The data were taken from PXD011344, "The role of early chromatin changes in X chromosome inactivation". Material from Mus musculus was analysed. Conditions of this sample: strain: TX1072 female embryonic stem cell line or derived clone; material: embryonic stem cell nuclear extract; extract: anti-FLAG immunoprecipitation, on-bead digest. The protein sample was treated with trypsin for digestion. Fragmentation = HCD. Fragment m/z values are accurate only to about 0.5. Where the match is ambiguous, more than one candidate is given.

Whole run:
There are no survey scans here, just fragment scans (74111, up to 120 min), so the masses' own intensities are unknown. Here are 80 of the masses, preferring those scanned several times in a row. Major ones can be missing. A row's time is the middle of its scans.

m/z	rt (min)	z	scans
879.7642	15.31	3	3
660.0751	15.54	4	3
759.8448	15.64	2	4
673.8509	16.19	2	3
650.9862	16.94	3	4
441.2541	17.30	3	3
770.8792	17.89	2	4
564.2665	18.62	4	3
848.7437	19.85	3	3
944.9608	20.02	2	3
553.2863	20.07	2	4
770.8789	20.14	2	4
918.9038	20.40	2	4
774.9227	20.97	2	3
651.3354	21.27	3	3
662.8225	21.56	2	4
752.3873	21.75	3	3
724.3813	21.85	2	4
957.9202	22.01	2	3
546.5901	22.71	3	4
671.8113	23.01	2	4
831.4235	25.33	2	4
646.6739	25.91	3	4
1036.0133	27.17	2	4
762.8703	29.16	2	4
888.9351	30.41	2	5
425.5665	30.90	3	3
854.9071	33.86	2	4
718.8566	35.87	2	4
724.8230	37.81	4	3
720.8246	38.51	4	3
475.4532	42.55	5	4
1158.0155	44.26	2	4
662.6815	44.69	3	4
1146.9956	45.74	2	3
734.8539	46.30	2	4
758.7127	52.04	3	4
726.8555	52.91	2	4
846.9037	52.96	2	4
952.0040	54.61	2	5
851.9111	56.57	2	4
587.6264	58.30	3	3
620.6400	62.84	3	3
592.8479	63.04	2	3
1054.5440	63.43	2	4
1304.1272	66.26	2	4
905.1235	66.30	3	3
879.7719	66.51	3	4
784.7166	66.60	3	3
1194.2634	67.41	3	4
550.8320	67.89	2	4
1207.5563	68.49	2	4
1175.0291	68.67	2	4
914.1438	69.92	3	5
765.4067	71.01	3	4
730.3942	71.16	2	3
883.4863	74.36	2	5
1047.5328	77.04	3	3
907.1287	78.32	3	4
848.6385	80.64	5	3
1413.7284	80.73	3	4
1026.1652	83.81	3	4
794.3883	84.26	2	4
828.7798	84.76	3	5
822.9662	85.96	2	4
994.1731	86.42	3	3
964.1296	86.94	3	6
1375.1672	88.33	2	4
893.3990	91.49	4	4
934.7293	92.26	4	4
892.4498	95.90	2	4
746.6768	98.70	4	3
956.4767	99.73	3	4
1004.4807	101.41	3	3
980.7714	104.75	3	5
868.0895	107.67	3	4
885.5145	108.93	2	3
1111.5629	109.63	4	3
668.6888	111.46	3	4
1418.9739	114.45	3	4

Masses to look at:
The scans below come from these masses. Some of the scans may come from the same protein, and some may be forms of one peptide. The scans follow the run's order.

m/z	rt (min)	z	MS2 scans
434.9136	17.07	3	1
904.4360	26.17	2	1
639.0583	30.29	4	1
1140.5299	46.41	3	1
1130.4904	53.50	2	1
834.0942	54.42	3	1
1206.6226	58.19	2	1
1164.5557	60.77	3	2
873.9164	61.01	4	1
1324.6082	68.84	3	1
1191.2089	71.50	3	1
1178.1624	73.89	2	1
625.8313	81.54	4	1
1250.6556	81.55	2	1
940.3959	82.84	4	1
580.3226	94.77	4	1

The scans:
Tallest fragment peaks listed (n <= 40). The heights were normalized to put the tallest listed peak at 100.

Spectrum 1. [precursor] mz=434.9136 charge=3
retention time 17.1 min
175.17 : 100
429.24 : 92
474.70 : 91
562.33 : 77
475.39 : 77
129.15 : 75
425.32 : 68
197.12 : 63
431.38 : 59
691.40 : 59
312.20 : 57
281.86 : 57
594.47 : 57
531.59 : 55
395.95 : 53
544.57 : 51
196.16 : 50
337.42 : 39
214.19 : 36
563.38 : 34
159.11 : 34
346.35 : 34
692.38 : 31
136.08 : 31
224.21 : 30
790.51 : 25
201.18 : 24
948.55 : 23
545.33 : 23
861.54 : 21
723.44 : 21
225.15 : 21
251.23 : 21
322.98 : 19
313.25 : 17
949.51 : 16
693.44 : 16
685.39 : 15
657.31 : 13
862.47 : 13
ID: QLISAVEHLHR
Probability correct: 99%
Fragment matches:
175.17 : 100 = y1
429.24 : 92 = p-H2O^3
474.70 : 91 = y8^2
562.33 : 77 = y4
475.39 : 77 = ?
129.15 : 75 = ?
425.32 : 68 = y3
197.12 : 63 = ?
431.38 : 59 = y7^2
691.40 : 59 = y5
312.20 : 57 = y2
281.86 : 57 = ?
594.47 : 57 = ?
531.59 : 55 = y9^2
395.95 : 53 = y6^2
544.57 : 51 = ?
196.16 : 50 = ?
337.42 : 39 = ?
214.19 : 36 = a2
563.38 : 34 = y4 M+1
159.11 : 34 = ?
346.35 : 34 = y5^2
692.38 : 31 = y5 M+1
136.08 : 31 = ?
224.21 : 30 = b2-H2O
790.51 : 25 = y6
201.18 : 24 = ?
948.55 : 23 = y8
545.33 : 23 = ?
861.54 : 21 = y7
723.44 : 21 = b7-H2O
225.15 : 21 = ?
251.23 : 21 = ?
322.98 : 19 = ?
313.25 : 17 = ?
949.51 : 16 = y8 M+1
693.44 : 16 = ?
685.39 : 15 = ?
657.31 : 13 = ?
862.47 : 13 = y7 M+1

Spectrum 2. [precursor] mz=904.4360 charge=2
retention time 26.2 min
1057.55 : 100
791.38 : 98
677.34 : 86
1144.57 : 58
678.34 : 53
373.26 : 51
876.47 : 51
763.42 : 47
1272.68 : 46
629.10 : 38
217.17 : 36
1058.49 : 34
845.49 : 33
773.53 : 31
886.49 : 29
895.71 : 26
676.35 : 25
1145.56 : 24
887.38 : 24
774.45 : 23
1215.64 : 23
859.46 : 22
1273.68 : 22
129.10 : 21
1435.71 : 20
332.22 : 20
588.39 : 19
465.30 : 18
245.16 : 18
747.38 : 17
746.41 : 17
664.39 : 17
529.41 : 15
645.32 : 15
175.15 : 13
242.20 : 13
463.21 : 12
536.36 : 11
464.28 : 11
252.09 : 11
ID: MIQYGASPDGTVQQGQK
Probability correct: 99%
Fragment matches:
1057.55 : 100 = y10
791.38 : 98 = ?
677.34 : 86 = ?
1144.57 : 58 = y11
678.34 : 53 = ?
373.26 : 51 = b3
876.47 : 51 = ?
763.42 : 47 = ?
1272.68 : 46 = y13
629.10 : 38 = ?
217.17 : 36 = a2
1058.49 : 34 = y10 M+1
845.49 : 33 = y8
773.53 : 31 = y15-H2O^2
886.49 : 29 = ?
895.71 : 26 = p-H2O^2
676.35 : 25 = ?
1145.56 : 24 = y11 M+1
887.38 : 24 = ?
774.45 : 23 = ?
1215.64 : 23 = y12
859.46 : 22 = ?
1273.68 : 22 = y13 M+1
129.10 : 21 = y1-H2O
1435.71 : 20 = y14
332.22 : 20 = y3
588.39 : 19 = y5
465.30 : 18 = ?
245.16 : 18 = b2
747.38 : 17 = ?
746.41 : 17 = ?
664.39 : 17 = b6
529.41 : 15 = y10^2
645.32 : 15 = ?
175.15 : 13 = ?
242.20 : 13 = ?
463.21 : 12 = ?
536.36 : 11 = b4
464.28 : 11 = ?
252.09 : 11 = ?

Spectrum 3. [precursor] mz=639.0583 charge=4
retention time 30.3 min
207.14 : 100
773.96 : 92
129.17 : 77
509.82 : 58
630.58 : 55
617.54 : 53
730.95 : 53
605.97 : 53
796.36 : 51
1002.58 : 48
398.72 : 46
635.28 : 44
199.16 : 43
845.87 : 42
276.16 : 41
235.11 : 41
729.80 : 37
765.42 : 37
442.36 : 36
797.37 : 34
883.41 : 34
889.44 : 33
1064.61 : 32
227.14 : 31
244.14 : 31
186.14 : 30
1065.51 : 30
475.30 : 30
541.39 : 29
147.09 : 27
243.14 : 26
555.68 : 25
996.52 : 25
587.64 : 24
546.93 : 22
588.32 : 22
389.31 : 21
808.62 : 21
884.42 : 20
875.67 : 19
ID: SFESVDREDHIELLSPSHHYR
Probability correct: 99%
Fragment matches:
207.14 : 100 = a2
773.96 : 92 = y19^3
129.17 : 77 = ?
509.82 : 58 = ?
630.58 : 55 = y15^3
617.54 : 53 = ?
730.95 : 53 = y18^3
605.97 : 53 = ?
796.36 : 51 = y6
1002.58 : 48 = y16^2
398.72 : 46 = y6^2
635.28 : 44 = ?
199.16 : 43 = ?
845.87 : 42 = ?
276.16 : 41 = ?
235.11 : 41 = b2
729.80 : 37 = ?
765.42 : 37 = ?
442.36 : 36 = y7^2
797.37 : 34 = ?
883.41 : 34 = y7
889.44 : 33 = ?
1064.61 : 32 = ?
227.14 : 31 = ?
244.14 : 31 = ?
186.14 : 30 = ?
1065.51 : 30 = ?
475.30 : 30 = y3
541.39 : 29 = ?
147.09 : 27 = ?
243.14 : 26 = ?
555.68 : 25 = y9^2
996.52 : 25 = y8
587.64 : 24 = ?
546.93 : 22 = ?
588.32 : 22 = ?
389.31 : 21 = ?
808.62 : 21 = ?
884.42 : 20 = y7 M+1
875.67 : 19 = ?

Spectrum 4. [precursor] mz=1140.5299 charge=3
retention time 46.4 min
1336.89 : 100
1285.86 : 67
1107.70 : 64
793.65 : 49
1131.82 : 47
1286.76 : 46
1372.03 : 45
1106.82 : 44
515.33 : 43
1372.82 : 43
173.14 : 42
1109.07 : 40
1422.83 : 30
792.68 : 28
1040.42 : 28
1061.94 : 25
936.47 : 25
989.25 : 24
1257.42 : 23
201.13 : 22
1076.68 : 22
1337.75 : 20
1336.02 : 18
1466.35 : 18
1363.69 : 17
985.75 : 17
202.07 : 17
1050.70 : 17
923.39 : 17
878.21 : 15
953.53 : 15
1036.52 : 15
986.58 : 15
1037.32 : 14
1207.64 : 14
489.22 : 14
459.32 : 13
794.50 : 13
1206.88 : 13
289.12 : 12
ID: SLSNSSTATGTTVIECIKSPESSESQ(deam)TSQSESR
Probability correct: 85%
Competing matches: SLSNSSTATGTTVIECIKSPESSESQTSQ(deam)SESR, probability 5%
These differ only in where the modification sits.
Fragment matches, taking the likeliest candidate:
1336.89 : 100 = y25^2
1285.86 : 67 = y24^2
1107.70 : 64 = ?
793.65 : 49 = ?
1131.82 : 47 = ?
1286.76 : 46 = ?
1372.03 : 45 = y26^2
1106.82 : 44 = y20^2
515.33 : 43 = ?
1372.82 : 43 = ?
173.14 : 42 = a2
1109.07 : 40 = ?
1422.83 : 30 = y27^2
792.68 : 28 = ?
1040.42 : 28 = ?
1061.94 : 25 = ?
936.47 : 25 = ?
989.25 : 24 = b20^2 or b11-H2O
1257.42 : 23 = y23^2
201.13 : 22 = b2
1076.68 : 22 = ?
1337.75 : 20 = ?
1336.02 : 18 = ?
1466.35 : 18 = y28^2
1363.69 : 17 = ?
985.75 : 17 = y18^2
202.07 : 17 = ?
1050.70 : 17 = y19^2
923.39 : 17 = y8
878.21 : 15 = y16^2
953.53 : 15 = ?
1036.52 : 15 = ?
986.58 : 15 = ?
1037.32 : 14 = ?
1207.64 : 14 = b13
489.22 : 14 = b5
459.32 : 13 = ?
794.50 : 13 = ?
1206.88 : 13 = y22^2
289.12 : 12 = ?

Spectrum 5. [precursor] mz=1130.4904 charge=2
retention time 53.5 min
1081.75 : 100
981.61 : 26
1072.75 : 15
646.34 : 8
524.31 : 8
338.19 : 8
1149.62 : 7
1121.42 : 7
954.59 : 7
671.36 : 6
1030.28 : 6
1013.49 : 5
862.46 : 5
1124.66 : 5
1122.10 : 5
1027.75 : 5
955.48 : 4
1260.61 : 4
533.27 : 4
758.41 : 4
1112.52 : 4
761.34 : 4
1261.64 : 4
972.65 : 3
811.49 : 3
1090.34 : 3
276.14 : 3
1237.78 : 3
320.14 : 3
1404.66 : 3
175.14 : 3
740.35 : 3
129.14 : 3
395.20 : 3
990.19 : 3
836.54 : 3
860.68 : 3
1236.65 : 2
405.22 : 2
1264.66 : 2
ID: SLHGEFSAS(ph)DSSLTDIQETR
Probability correct: 80%
Competing matches: SLHGEFS(ph)ASDSSLTDIQETR, probability 15%
These differ only in where the modification sits.
Fragment matches, taking the likeliest candidate:
1081.75 : 100 = p-H3PO4^2
981.61 : 26 = y18-H3PO4^2
1072.75 : 15 = ?
646.34 : 8 = y5
524.31 : 8 = b5
338.19 : 8 = b3
1149.62 : 7 = y10
1121.42 : 7 = p-H2O^2
954.59 : 7 = ?
671.36 : 6 = b6
1030.28 : 6 = ?
1013.49 : 5 = b10-H3PO4
862.46 : 5 = y7
1124.66 : 5 = ?
1122.10 : 5 = ?
1027.75 : 5 = ?
955.48 : 4 = ?
1260.61 : 4 = ?
533.27 : 4 = y4
758.41 : 4 = b7
1112.52 : 4 = ?
761.34 : 4 = y6
1261.64 : 4 = ?
972.65 : 3 = ?
811.49 : 3 = b8-H2O
1090.34 : 3 = ?
276.14 : 3 = y2
1237.78 : 3 = ?
320.14 : 3 = b3-H2O
1404.66 : 3 = y13-H3PO4
175.14 : 3 = y1
740.35 : 3 = b7-H2O
129.14 : 3 = ?
395.20 : 3 = b4
990.19 : 3 = ?
836.54 : 3 = ?
860.68 : 3 = ?
1236.65 : 2 = ?
405.22 : 2 = y3
1264.66 : 2 = y11

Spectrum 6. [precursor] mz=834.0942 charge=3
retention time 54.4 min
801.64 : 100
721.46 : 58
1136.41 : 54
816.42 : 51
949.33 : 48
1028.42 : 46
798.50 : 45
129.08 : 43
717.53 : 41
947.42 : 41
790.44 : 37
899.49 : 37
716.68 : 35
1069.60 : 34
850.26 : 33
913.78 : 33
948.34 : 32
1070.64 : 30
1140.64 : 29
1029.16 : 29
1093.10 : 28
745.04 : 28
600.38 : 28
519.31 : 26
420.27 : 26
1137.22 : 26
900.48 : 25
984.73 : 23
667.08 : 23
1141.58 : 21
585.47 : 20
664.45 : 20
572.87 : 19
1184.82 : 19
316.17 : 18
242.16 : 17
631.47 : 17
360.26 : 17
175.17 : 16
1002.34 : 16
ID: MPSESAAQSLAVALPSQTRVDANR isolated at M+1
Probability correct: 55%
Competing matches: MPSESAAQSLAVALPSQ(deam)TRVDANR, probability 20%; MPSESAAQSLAVALPSQTRVDAN(deam)R, probability 15%
The extra dalton could be deamidation or an isotope peak.
Fragment matches, taking the likeliest candidate:
801.64 : 100 = ?
721.46 : 58 = ?
1136.41 : 54 = y22^2
816.42 : 51 = ?
949.33 : 48 = y18^2
1028.42 : 46 = y20^2
798.50 : 45 = ?
129.08 : 43 = ?
717.53 : 41 = ?
947.42 : 41 = ?
790.44 : 37 = y23^3
899.49 : 37 = ?
716.68 : 35 = ?
1069.60 : 34 = ?
850.26 : 33 = ?
913.78 : 33 = y17^2
948.34 : 32 = ?
1070.64 : 30 = ?
1140.64 : 29 = ?
1029.16 : 29 = ?
1093.10 : 28 = ?
745.04 : 28 = ?
600.38 : 28 = ?
519.31 : 26 = ?
420.27 : 26 = ?
1137.22 : 26 = ?
900.48 : 25 = ?
984.73 : 23 = y19^2
667.08 : 23 = ?
1141.58 : 21 = ?
585.47 : 20 = ?
664.45 : 20 = y12^2
572.87 : 19 = ?
1184.82 : 19 = y23^2
316.17 : 18 = b3
242.16 : 17 = ?
631.47 : 17 = ?
360.26 : 17 = y3
175.17 : 16 = y1
1002.34 : 16 = b10

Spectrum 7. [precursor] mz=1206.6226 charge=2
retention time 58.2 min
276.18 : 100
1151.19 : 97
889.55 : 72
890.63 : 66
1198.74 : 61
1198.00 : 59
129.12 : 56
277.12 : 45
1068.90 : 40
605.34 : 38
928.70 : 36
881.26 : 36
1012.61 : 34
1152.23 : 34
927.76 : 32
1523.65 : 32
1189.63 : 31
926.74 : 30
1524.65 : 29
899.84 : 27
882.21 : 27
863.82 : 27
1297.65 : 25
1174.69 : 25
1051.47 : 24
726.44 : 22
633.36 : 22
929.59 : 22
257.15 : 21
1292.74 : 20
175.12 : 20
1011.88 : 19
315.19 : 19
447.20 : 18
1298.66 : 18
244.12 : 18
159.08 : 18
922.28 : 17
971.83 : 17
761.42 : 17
ID: YLIGWKKPEGTINSVGFMDTR
Probability correct: 99%
Fragment matches:
276.18 : 100 = y2
1151.19 : 97 = ?
889.55 : 72 = b7
890.63 : 66 = ?
1198.74 : 61 = ?
1198.00 : 59 = p-H2O^2
129.12 : 56 = ?
277.12 : 45 = ?
1068.90 : 40 = y19^2 or b19^2
605.34 : 38 = a5
928.70 : 36 = ?
881.26 : 36 = ?
1012.61 : 34 = ?
1152.23 : 34 = ?
927.76 : 32 = ?
1523.65 : 32 = y14
1189.63 : 31 = ?
926.74 : 30 = ?
1524.65 : 29 = y14 M+1
899.84 : 27 = ?
882.21 : 27 = ?
863.82 : 27 = ?
1297.65 : 25 = y12
1174.69 : 25 = ?
1051.47 : 24 = ?
726.44 : 22 = y6
633.36 : 22 = b5
929.59 : 22 = ?
257.15 : 21 = ?
1292.74 : 20 = ?
175.12 : 20 = y1
1011.88 : 19 = y18^2 or b18^2
315.19 : 19 = ?
447.20 : 18 = b4
1298.66 : 18 = y12 M+1
244.12 : 18 = ?
159.08 : 18 = Imm-W
922.28 : 17 = ?
971.83 : 17 = ?
761.42 : 17 = b6

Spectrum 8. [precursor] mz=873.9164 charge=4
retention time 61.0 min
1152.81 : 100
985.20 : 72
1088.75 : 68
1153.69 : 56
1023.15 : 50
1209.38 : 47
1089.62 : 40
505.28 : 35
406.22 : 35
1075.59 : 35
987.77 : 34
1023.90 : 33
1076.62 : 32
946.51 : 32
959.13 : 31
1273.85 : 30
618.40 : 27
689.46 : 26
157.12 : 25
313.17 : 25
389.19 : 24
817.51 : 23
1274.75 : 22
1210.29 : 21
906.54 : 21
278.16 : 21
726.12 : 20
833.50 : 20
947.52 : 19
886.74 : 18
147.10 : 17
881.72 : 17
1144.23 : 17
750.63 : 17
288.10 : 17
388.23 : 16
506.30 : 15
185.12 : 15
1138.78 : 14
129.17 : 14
ID: ASFFAASDENHRPLSAASN(deam)SDQLEEQALVQMK
Probability correct: 40%
Competing matches: ASFFAASDENHRPLSAASNSDQLEEQALVQMK isolated at M+1, probability 20%; ASFFAASDENHRPLSAASNSDQ(deam)LEEQALVQMK, probability 15%; ASFFAASDEN(deam)HRPLSAASNSDQLEEQALVQMK, probability 10%
Fragment matches, taking the likeliest candidate:
1152.81 : 100 = b22^2
985.20 : 72 = ?
1088.75 : 68 = b21^2
1153.69 : 56 = ?
1023.15 : 50 = ?
1209.38 : 47 = b23^2
1089.62 : 40 = ?
505.28 : 35 = y4
406.22 : 35 = y3
1075.59 : 35 = y9
987.77 : 34 = b19^2
1023.90 : 33 = ?
1076.62 : 32 = ?
946.51 : 32 = y8
959.13 : 31 = b27^3
1273.85 : 30 = ?
618.40 : 27 = y5
689.46 : 26 = y6
157.12 : 25 = ?
313.17 : 25 = ?
389.19 : 24 = y3-NH3
817.51 : 23 = y7
1274.75 : 22 = ?
1210.29 : 21 = ?
906.54 : 21 = ?
278.16 : 21 = y2
726.12 : 20 = ?
833.50 : 20 = ?
947.52 : 19 = y8 M+1
886.74 : 18 = ?
147.10 : 17 = y1
881.72 : 17 = ?
1144.23 : 17 = b22-H2O^2
750.63 : 17 = ?
288.10 : 17 = b3-H2O
388.23 : 16 = y3-H2O
506.30 : 15 = ?
185.12 : 15 = ?
1138.78 : 14 = ?
129.17 : 14 = y1-H2O

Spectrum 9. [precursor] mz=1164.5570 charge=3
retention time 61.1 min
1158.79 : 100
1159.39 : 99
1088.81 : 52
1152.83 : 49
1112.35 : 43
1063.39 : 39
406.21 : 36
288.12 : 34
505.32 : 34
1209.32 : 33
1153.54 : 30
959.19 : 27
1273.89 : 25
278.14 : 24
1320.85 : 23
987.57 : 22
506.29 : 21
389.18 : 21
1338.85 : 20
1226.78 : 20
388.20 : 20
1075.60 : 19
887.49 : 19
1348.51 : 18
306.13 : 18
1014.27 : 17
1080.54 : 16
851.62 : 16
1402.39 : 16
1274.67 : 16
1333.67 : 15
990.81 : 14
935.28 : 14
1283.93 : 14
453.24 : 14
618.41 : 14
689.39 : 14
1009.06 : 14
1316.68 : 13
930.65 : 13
ID: ASFFAASDENHRPLSAASNSDQLEEQALVQMK
Probability correct: 99%
Fragment matches:
1158.79 : 100 = p-H2O^3
1159.39 : 99 = ?
1088.81 : 52 = b21^2
1152.83 : 49 = b22^2
1112.35 : 43 = y30^3
1063.39 : 39 = ?
406.21 : 36 = y3
288.12 : 34 = b3-H2O
505.32 : 34 = y4
1209.32 : 33 = b23^2
1153.54 : 30 = ?
959.19 : 27 = ?
1273.89 : 25 = b24^2
278.14 : 24 = y2
1320.85 : 23 = ?
987.57 : 22 = b19^2
506.29 : 21 = ?
389.18 : 21 = y3-NH3
1338.85 : 20 = ?
1226.78 : 20 = y22^2
388.20 : 20 = y3-H2O
1075.60 : 19 = y9
887.49 : 19 = ?
1348.51 : 18 = y24^2
306.13 : 18 = b3
1014.27 : 17 = ?
1080.54 : 16 = ?
851.62 : 16 = b16^2
1402.39 : 16 = b26^2
1274.67 : 16 = ?
1333.67 : 15 = b12
990.81 : 14 = ?
935.28 : 14 = b26^3
1283.93 : 14 = y23^2
453.24 : 14 = b4
618.41 : 14 = y5
689.39 : 14 = y6
1009.06 : 14 = ?
1316.68 : 13 = y11
930.65 : 13 = b18^2

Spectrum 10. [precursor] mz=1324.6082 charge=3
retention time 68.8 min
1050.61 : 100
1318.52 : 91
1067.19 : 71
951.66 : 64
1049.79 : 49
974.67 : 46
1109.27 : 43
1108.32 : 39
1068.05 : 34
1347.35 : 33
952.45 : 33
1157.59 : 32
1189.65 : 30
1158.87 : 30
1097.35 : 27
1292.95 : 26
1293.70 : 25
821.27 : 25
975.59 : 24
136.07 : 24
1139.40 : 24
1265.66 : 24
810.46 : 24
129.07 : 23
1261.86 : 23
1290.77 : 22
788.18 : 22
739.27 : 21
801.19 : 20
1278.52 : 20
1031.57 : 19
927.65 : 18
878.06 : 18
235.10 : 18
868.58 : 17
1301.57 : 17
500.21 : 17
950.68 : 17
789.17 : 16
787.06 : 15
ID: no confident match

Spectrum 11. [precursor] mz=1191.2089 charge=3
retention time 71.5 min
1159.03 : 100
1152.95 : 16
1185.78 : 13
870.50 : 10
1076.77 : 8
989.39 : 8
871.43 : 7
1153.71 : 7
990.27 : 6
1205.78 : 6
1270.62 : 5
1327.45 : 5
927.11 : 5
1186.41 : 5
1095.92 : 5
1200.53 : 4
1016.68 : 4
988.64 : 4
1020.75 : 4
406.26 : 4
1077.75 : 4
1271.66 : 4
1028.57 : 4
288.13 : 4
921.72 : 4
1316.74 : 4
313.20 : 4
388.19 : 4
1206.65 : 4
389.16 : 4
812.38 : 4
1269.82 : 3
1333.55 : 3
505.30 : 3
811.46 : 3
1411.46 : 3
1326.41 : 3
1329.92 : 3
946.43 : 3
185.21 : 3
ID: ASFFAASDENHRPLS(ph)AASNSDQLEEQALVQMK
Probability correct: 20%
Competing matches: ASFFAAS(ph)DENHRPLSAASNSDQLEEQALVQMK, probability 20%; ASFFAASDENHRPLSAAS(ph)NSDQLEEQALVQMK, probability 20%; AS(ph)FFAASDENHRPLSAASNSDQLEEQALVQMK, probability 15%
These differ only in where the modification sits.
Fragment matches, taking the likeliest candidate:
1159.03 : 100 = p-H3PO4^3
1152.95 : 16 = ?
1185.78 : 13 = ?
870.50 : 10 = b24-NH3^3 or b24-H2O^3
1076.77 : 8 = ?
989.39 : 8 = ?
871.43 : 7 = ?
1153.71 : 7 = ?
990.27 : 6 = ?
1205.78 : 6 = ?
1270.62 : 5 = ?
1327.45 : 5 = ?
927.11 : 5 = b17^2
1186.41 : 5 = ?
1095.92 : 5 = ?
1200.53 : 4 = b23-H3PO4^2
1016.68 : 4 = ?
988.64 : 4 = ?
1020.75 : 4 = ?
406.26 : 4 = y3
1077.75 : 4 = ?
1271.66 : 4 = ?
1028.57 : 4 = ?
288.13 : 4 = b3-H2O
921.72 : 4 = b18-H3PO4^2
1316.74 : 4 = y11
313.20 : 4 = ?
388.19 : 4 = y3-H2O
1206.65 : 4 = ?
389.16 : 4 = ?
812.38 : 4 = ?
1269.82 : 3 = ?
1333.55 : 3 = b12
505.30 : 3 = y4
811.46 : 3 = ?
1411.46 : 3 = ?
1326.41 : 3 = ?
1329.92 : 3 = ?
946.43 : 3 = y8
185.21 : 3 = ?

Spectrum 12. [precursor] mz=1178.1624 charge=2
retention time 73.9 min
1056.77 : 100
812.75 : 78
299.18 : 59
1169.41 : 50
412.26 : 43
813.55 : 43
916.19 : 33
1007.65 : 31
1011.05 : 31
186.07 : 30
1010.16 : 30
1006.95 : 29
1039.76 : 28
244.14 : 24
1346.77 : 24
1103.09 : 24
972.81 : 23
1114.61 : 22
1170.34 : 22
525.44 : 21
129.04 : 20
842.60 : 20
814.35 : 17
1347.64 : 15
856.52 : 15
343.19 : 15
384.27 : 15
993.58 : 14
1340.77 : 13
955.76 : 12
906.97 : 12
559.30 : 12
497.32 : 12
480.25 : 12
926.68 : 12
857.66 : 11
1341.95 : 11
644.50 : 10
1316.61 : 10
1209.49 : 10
ID: GQLLIFGATNWDLIGRKEVPK
Probability correct: 99%
Fragment matches:
1056.77 : 100 = b19^2
812.75 : 78 = ?
299.18 : 59 = b3
1169.41 : 50 = p-H2O^2
412.26 : 43 = b4
813.55 : 43 = ?
916.19 : 33 = y16^2
1007.65 : 31 = ?
1011.05 : 31 = ?
186.07 : 30 = b2
1010.16 : 30 = ?
1006.95 : 29 = ?
1039.76 : 28 = y9
244.14 : 24 = y2
1346.77 : 24 = ?
1103.09 : 24 = ?
972.81 : 23 = y17^2
1114.61 : 22 = ?
1170.34 : 22 = ?
525.44 : 21 = b5
129.04 : 20 = y1-H2O
842.60 : 20 = y15^2
814.35 : 17 = ?
1347.64 : 15 = ?
856.52 : 15 = ?
343.19 : 15 = y3
384.27 : 15 = a4
993.58 : 14 = ?
1340.77 : 13 = y11
955.76 : 12 = ?
906.97 : 12 = y16-H2O^2
559.30 : 12 = ?
497.32 : 12 = a5
480.25 : 12 = ?
926.68 : 12 = y8
857.66 : 11 = ?
1341.95 : 11 = y11 M+1
644.50 : 10 = a6
1316.61 : 10 = b12
1209.49 : 10 = ?

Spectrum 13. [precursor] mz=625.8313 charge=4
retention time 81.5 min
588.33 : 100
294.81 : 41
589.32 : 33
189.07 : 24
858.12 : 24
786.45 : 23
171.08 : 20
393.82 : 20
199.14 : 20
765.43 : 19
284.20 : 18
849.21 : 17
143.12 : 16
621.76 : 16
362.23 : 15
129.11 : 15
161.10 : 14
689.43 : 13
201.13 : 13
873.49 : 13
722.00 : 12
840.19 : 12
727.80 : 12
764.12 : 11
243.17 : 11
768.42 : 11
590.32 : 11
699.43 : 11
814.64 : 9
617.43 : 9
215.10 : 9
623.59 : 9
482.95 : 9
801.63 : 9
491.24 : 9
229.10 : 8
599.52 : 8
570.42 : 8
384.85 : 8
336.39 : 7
ID: STIEEDLKKLIDLESPTPESQK
Probability correct: 90%
Fragment matches:
588.33 : 100 = y5
294.81 : 41 = y5^2
589.32 : 33 = y5 M+1
189.07 : 24 = b2
858.12 : 24 = b15^2
786.45 : 23 = y7
171.08 : 20 = b2-H2O
393.82 : 20 = y7^2
199.14 : 20 = ?
765.43 : 19 = ?
284.20 : 18 = b3-H2O
849.21 : 17 = b15-H2O^2
143.12 : 16 = ?
621.76 : 16 = ?
362.23 : 15 = y3
129.11 : 15 = y1-H2O
161.10 : 14 = a2
689.43 : 13 = y6
201.13 : 13 = ?
873.49 : 13 = y8
722.00 : 12 = ?
840.19 : 12 = ?
727.80 : 12 = ?
764.12 : 11 = ?
243.17 : 11 = ?
768.42 : 11 = y7-H2O
590.32 : 11 = ?
699.43 : 11 = ?
814.64 : 9 = b14^2
617.43 : 9 = ?
215.10 : 9 = ?
623.59 : 9 = ?
482.95 : 9 = ?
801.63 : 9 = ?
491.24 : 9 = y4
229.10 : 8 = ?
599.52 : 8 = ?
570.42 : 8 = ?
384.85 : 8 = y7-H2O^2
336.39 : 7 = y6-H2O^2

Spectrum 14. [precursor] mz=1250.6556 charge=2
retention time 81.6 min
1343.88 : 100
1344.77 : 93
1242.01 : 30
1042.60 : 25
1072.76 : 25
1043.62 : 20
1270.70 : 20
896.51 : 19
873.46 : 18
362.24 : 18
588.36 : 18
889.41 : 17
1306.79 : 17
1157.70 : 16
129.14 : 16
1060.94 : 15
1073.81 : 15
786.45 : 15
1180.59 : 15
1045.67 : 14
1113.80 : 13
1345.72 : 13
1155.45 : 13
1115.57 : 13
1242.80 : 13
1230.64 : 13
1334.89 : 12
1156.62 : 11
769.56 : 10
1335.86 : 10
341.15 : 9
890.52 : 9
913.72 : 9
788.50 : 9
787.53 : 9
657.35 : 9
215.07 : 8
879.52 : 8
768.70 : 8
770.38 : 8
The same neutral mass as scan 13, in a different charge state and at about the same time. Recurring here: scan 13's y3, y5, y7 and y8.
ID: STIEEDLKKLIDLESPTPESQK
Probability correct: 99%
Fragment matches:
1343.88 : 100 = y12
1344.77 : 93 = y12 M+1
1242.01 : 30 = p-H2O^2
1042.60 : 25 = ?
1072.76 : 25 = ?
1043.62 : 20 = ?
1270.70 : 20 = b11
896.51 : 19 = ?
873.46 : 18 = y8
362.24 : 18 = y3
588.36 : 18 = y5
889.41 : 17 = ?
1306.79 : 17 = ?
1157.70 : 16 = b10
129.14 : 16 = y1-H2O
1060.94 : 15 = ?
1073.81 : 15 = ?
786.45 : 15 = y7
1180.59 : 15 = ?
1045.67 : 14 = ?
1113.80 : 13 = b20^2
1345.72 : 13 = ?
1155.45 : 13 = ?
1115.57 : 13 = y10
1242.80 : 13 = ?
1230.64 : 13 = y11
1334.89 : 12 = ?
1156.62 : 11 = ?
769.56 : 10 = ?
1335.86 : 10 = ?
341.15 : 9 = ?
890.52 : 9 = ?
913.72 : 9 = y16^2
788.50 : 9 = b7
787.53 : 9 = y7 M+1
657.35 : 9 = b6-H2O
215.07 : 8 = ?
879.52 : 8 = ?
768.70 : 8 = ?
770.38 : 8 = ?

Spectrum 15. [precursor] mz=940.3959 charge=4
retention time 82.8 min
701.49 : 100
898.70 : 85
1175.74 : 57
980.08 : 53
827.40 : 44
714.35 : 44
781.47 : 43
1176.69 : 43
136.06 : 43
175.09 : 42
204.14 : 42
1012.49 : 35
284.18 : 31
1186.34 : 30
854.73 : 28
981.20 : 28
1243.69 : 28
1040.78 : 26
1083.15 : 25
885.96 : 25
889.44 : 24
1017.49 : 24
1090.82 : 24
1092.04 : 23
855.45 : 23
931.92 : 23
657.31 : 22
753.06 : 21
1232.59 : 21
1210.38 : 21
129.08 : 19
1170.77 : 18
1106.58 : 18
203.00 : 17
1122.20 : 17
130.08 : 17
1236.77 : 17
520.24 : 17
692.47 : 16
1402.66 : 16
ID: MACGAEFSM(ox)LMD(-h2o)CKGNLYSFGCPEYGQLGHNSDGK
Probability correct: 25%
Competing matches: MACGAE(-h2o)FSMLM(ox)DCKGNLYSFGCPEYGQLGHNSDGK, probability 20%; MACGAEFS(-h2o)M(ox)LMDCKGNLYSFGCPEYGQLGHNSDGK, probability 20%; MACGAE(-h2o)FSM(ox)LMDCKGNLYSFGCPEYGQLGHNSDGK, probability 20%
These differ only in where the modification sits.
Fragment matches, taking the likeliest candidate:
701.49 : 100 = y13^2
898.70 : 85 = y17^2
1175.74 : 57 = y11
980.08 : 53 = y18^2
827.40 : 44 = y8
714.35 : 44 = y7
781.47 : 43 = y15^2
1176.69 : 43 = y11 M+1
136.06 : 43 = Imm-Y
175.09 : 42 = a2
204.14 : 42 = y2
1012.49 : 35 = y10
284.18 : 31 = ?
1186.34 : 30 = y22^2 or y33^3
854.73 : 28 = ?
981.20 : 28 = ?
1243.69 : 28 = ?
1040.78 : 26 = ?
1083.15 : 25 = ?
885.96 : 25 = ?
889.44 : 24 = y17-H2O^2
1017.49 : 24 = ?
1090.82 : 24 = ?
1092.04 : 23 = ?
855.45 : 23 = ?
931.92 : 23 = ?
657.31 : 22 = y6
753.06 : 21 = y14^2
1232.59 : 21 = ?
1210.38 : 21 = ?
129.08 : 19 = y1-H2O
1170.77 : 18 = ?
1106.58 : 18 = ?
203.00 : 17 = b2
1122.20 : 17 = y21^2
130.08 : 17 = ?
1236.77 : 17 = ?
520.24 : 17 = y5
692.47 : 16 = ?
1402.66 : 16 = b26^2

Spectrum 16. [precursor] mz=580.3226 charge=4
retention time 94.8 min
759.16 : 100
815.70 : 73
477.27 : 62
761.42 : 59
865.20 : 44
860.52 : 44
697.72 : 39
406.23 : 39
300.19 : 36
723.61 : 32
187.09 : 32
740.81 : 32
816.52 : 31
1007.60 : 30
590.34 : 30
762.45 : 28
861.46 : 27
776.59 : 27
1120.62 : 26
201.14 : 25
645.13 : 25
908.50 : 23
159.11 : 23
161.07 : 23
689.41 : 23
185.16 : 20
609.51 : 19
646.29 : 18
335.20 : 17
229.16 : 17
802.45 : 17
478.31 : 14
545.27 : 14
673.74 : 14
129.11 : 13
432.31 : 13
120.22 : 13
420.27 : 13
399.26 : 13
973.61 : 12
ID: VEAPRLIEALSHEAIVLAACGR
Probability correct: 99%
Fragment matches:
759.16 : 100 = b14^2
815.70 : 73 = b15^2
477.27 : 62 = y5
761.42 : 59 = b7-H2O or y15-H2O^2
865.20 : 44 = b16^2
860.52 : 44 = ?
697.72 : 39 = y20^3
406.23 : 39 = y4
300.19 : 36 = b3
723.61 : 32 = b13^2
187.09 : 32 = ?
740.81 : 32 = y21^3
816.52 : 31 = ?
1007.60 : 30 = ?
590.34 : 30 = y6
762.45 : 28 = ?
861.46 : 27 = ?
776.59 : 27 = ?
1120.62 : 26 = ?
201.14 : 25 = a2
645.13 : 25 = ?
908.50 : 23 = b8
159.11 : 23 = ?
161.07 : 23 = ?
689.41 : 23 = y7
185.16 : 20 = ?
609.51 : 19 = ?
646.29 : 18 = ?
335.20 : 17 = y3
229.16 : 17 = b2
802.45 : 17 = y8
478.31 : 14 = y5 M+1
545.27 : 14 = ?
673.74 : 14 = y19^3
129.11 : 13 = ?
432.31 : 13 = ?
120.22 : 13 = ?
420.27 : 13 = ?
399.26 : 13 = ?
973.61 : 12 = ?

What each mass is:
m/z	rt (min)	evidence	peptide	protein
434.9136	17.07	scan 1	QLISAVEHLHR	Hunk
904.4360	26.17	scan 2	MIQYGASPDGTVQQGQK	Nhs
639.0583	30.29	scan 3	SFESVDREDHIELLSPSHHYR	Hunk
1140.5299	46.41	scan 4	SLSNSSTATGTTVIECIKSPESSESQ(deam)TSQSESR (site uncertain)	Nhs
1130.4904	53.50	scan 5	SLHGEFSAS(ph)DSSLTDIQETR (site uncertain)	Sipa1l1
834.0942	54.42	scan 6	MPSESAAQSLAVALPSQTRVDANR isolated at M+1 (uncertain)	Plrg1
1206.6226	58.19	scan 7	YLIGWKKPEGTINSVGFMDTR	Sipa1l1
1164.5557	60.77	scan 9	ASFFAASDENHRPLSAASNSDQLEEQALVQMK	Sipa1l1
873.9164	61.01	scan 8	ASFFAASDENHRPLSAASN(deam)SDQLEEQALVQMK (only a guess)	Sipa1l1, if the peptide is right
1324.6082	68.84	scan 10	unknown	-
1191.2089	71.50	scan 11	ASFFAASDENHRPLS(ph)AASNSDQLEEQALVQMK (only a guess)	Sipa1l1, if the peptide is right
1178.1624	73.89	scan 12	GQLLIFGATNWDLIGRKEVPK	Rcc2
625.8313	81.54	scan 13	STIEEDLKKLIDLESPTPESQK	Sipa1l1
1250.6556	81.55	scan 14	STIEEDLKKLIDLESPTPESQK	Sipa1l1
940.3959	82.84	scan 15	MACGAEFSM(ox)LMD(-h2o)CKGNLYSFGCPEYGQLGHNSDGK (site uncertain)	Rcc2
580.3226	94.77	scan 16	VEAPRLIEALSHEAIVLAACGR	Rcc2

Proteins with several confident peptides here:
- Scans 1 and 3: 2 peptides of Hormonally up-regulated neu tumor-associated kinase (Hunk, O88866). These scans cover residues 169-179 and 561-581 of its 714 residues.
- Scans 2 and 4: 2 peptides of Nhs protein (Nhs, B7ZWM3). These scans cover residues 959-991 and 1285-1301 of its 1647 residues.
- Scans 5, 7, 9, 13 and 14: 4 peptides of Signal-induced proliferation-associated 1-like protein 1 (Sipa1l1, Q8C0T5). These scans cover residues 1462-1482, 1514-1535, 1618-1637 and 1673-1704 of its 1782 residues. Scans 8 and 11 may belong here too.
- Scans 12, 15 and 16: 3 peptides of Protein RCC2 (Rcc2, Q8BK67). These scans cover residues 102-122, 188-209 and 257-291 of its 520 residues.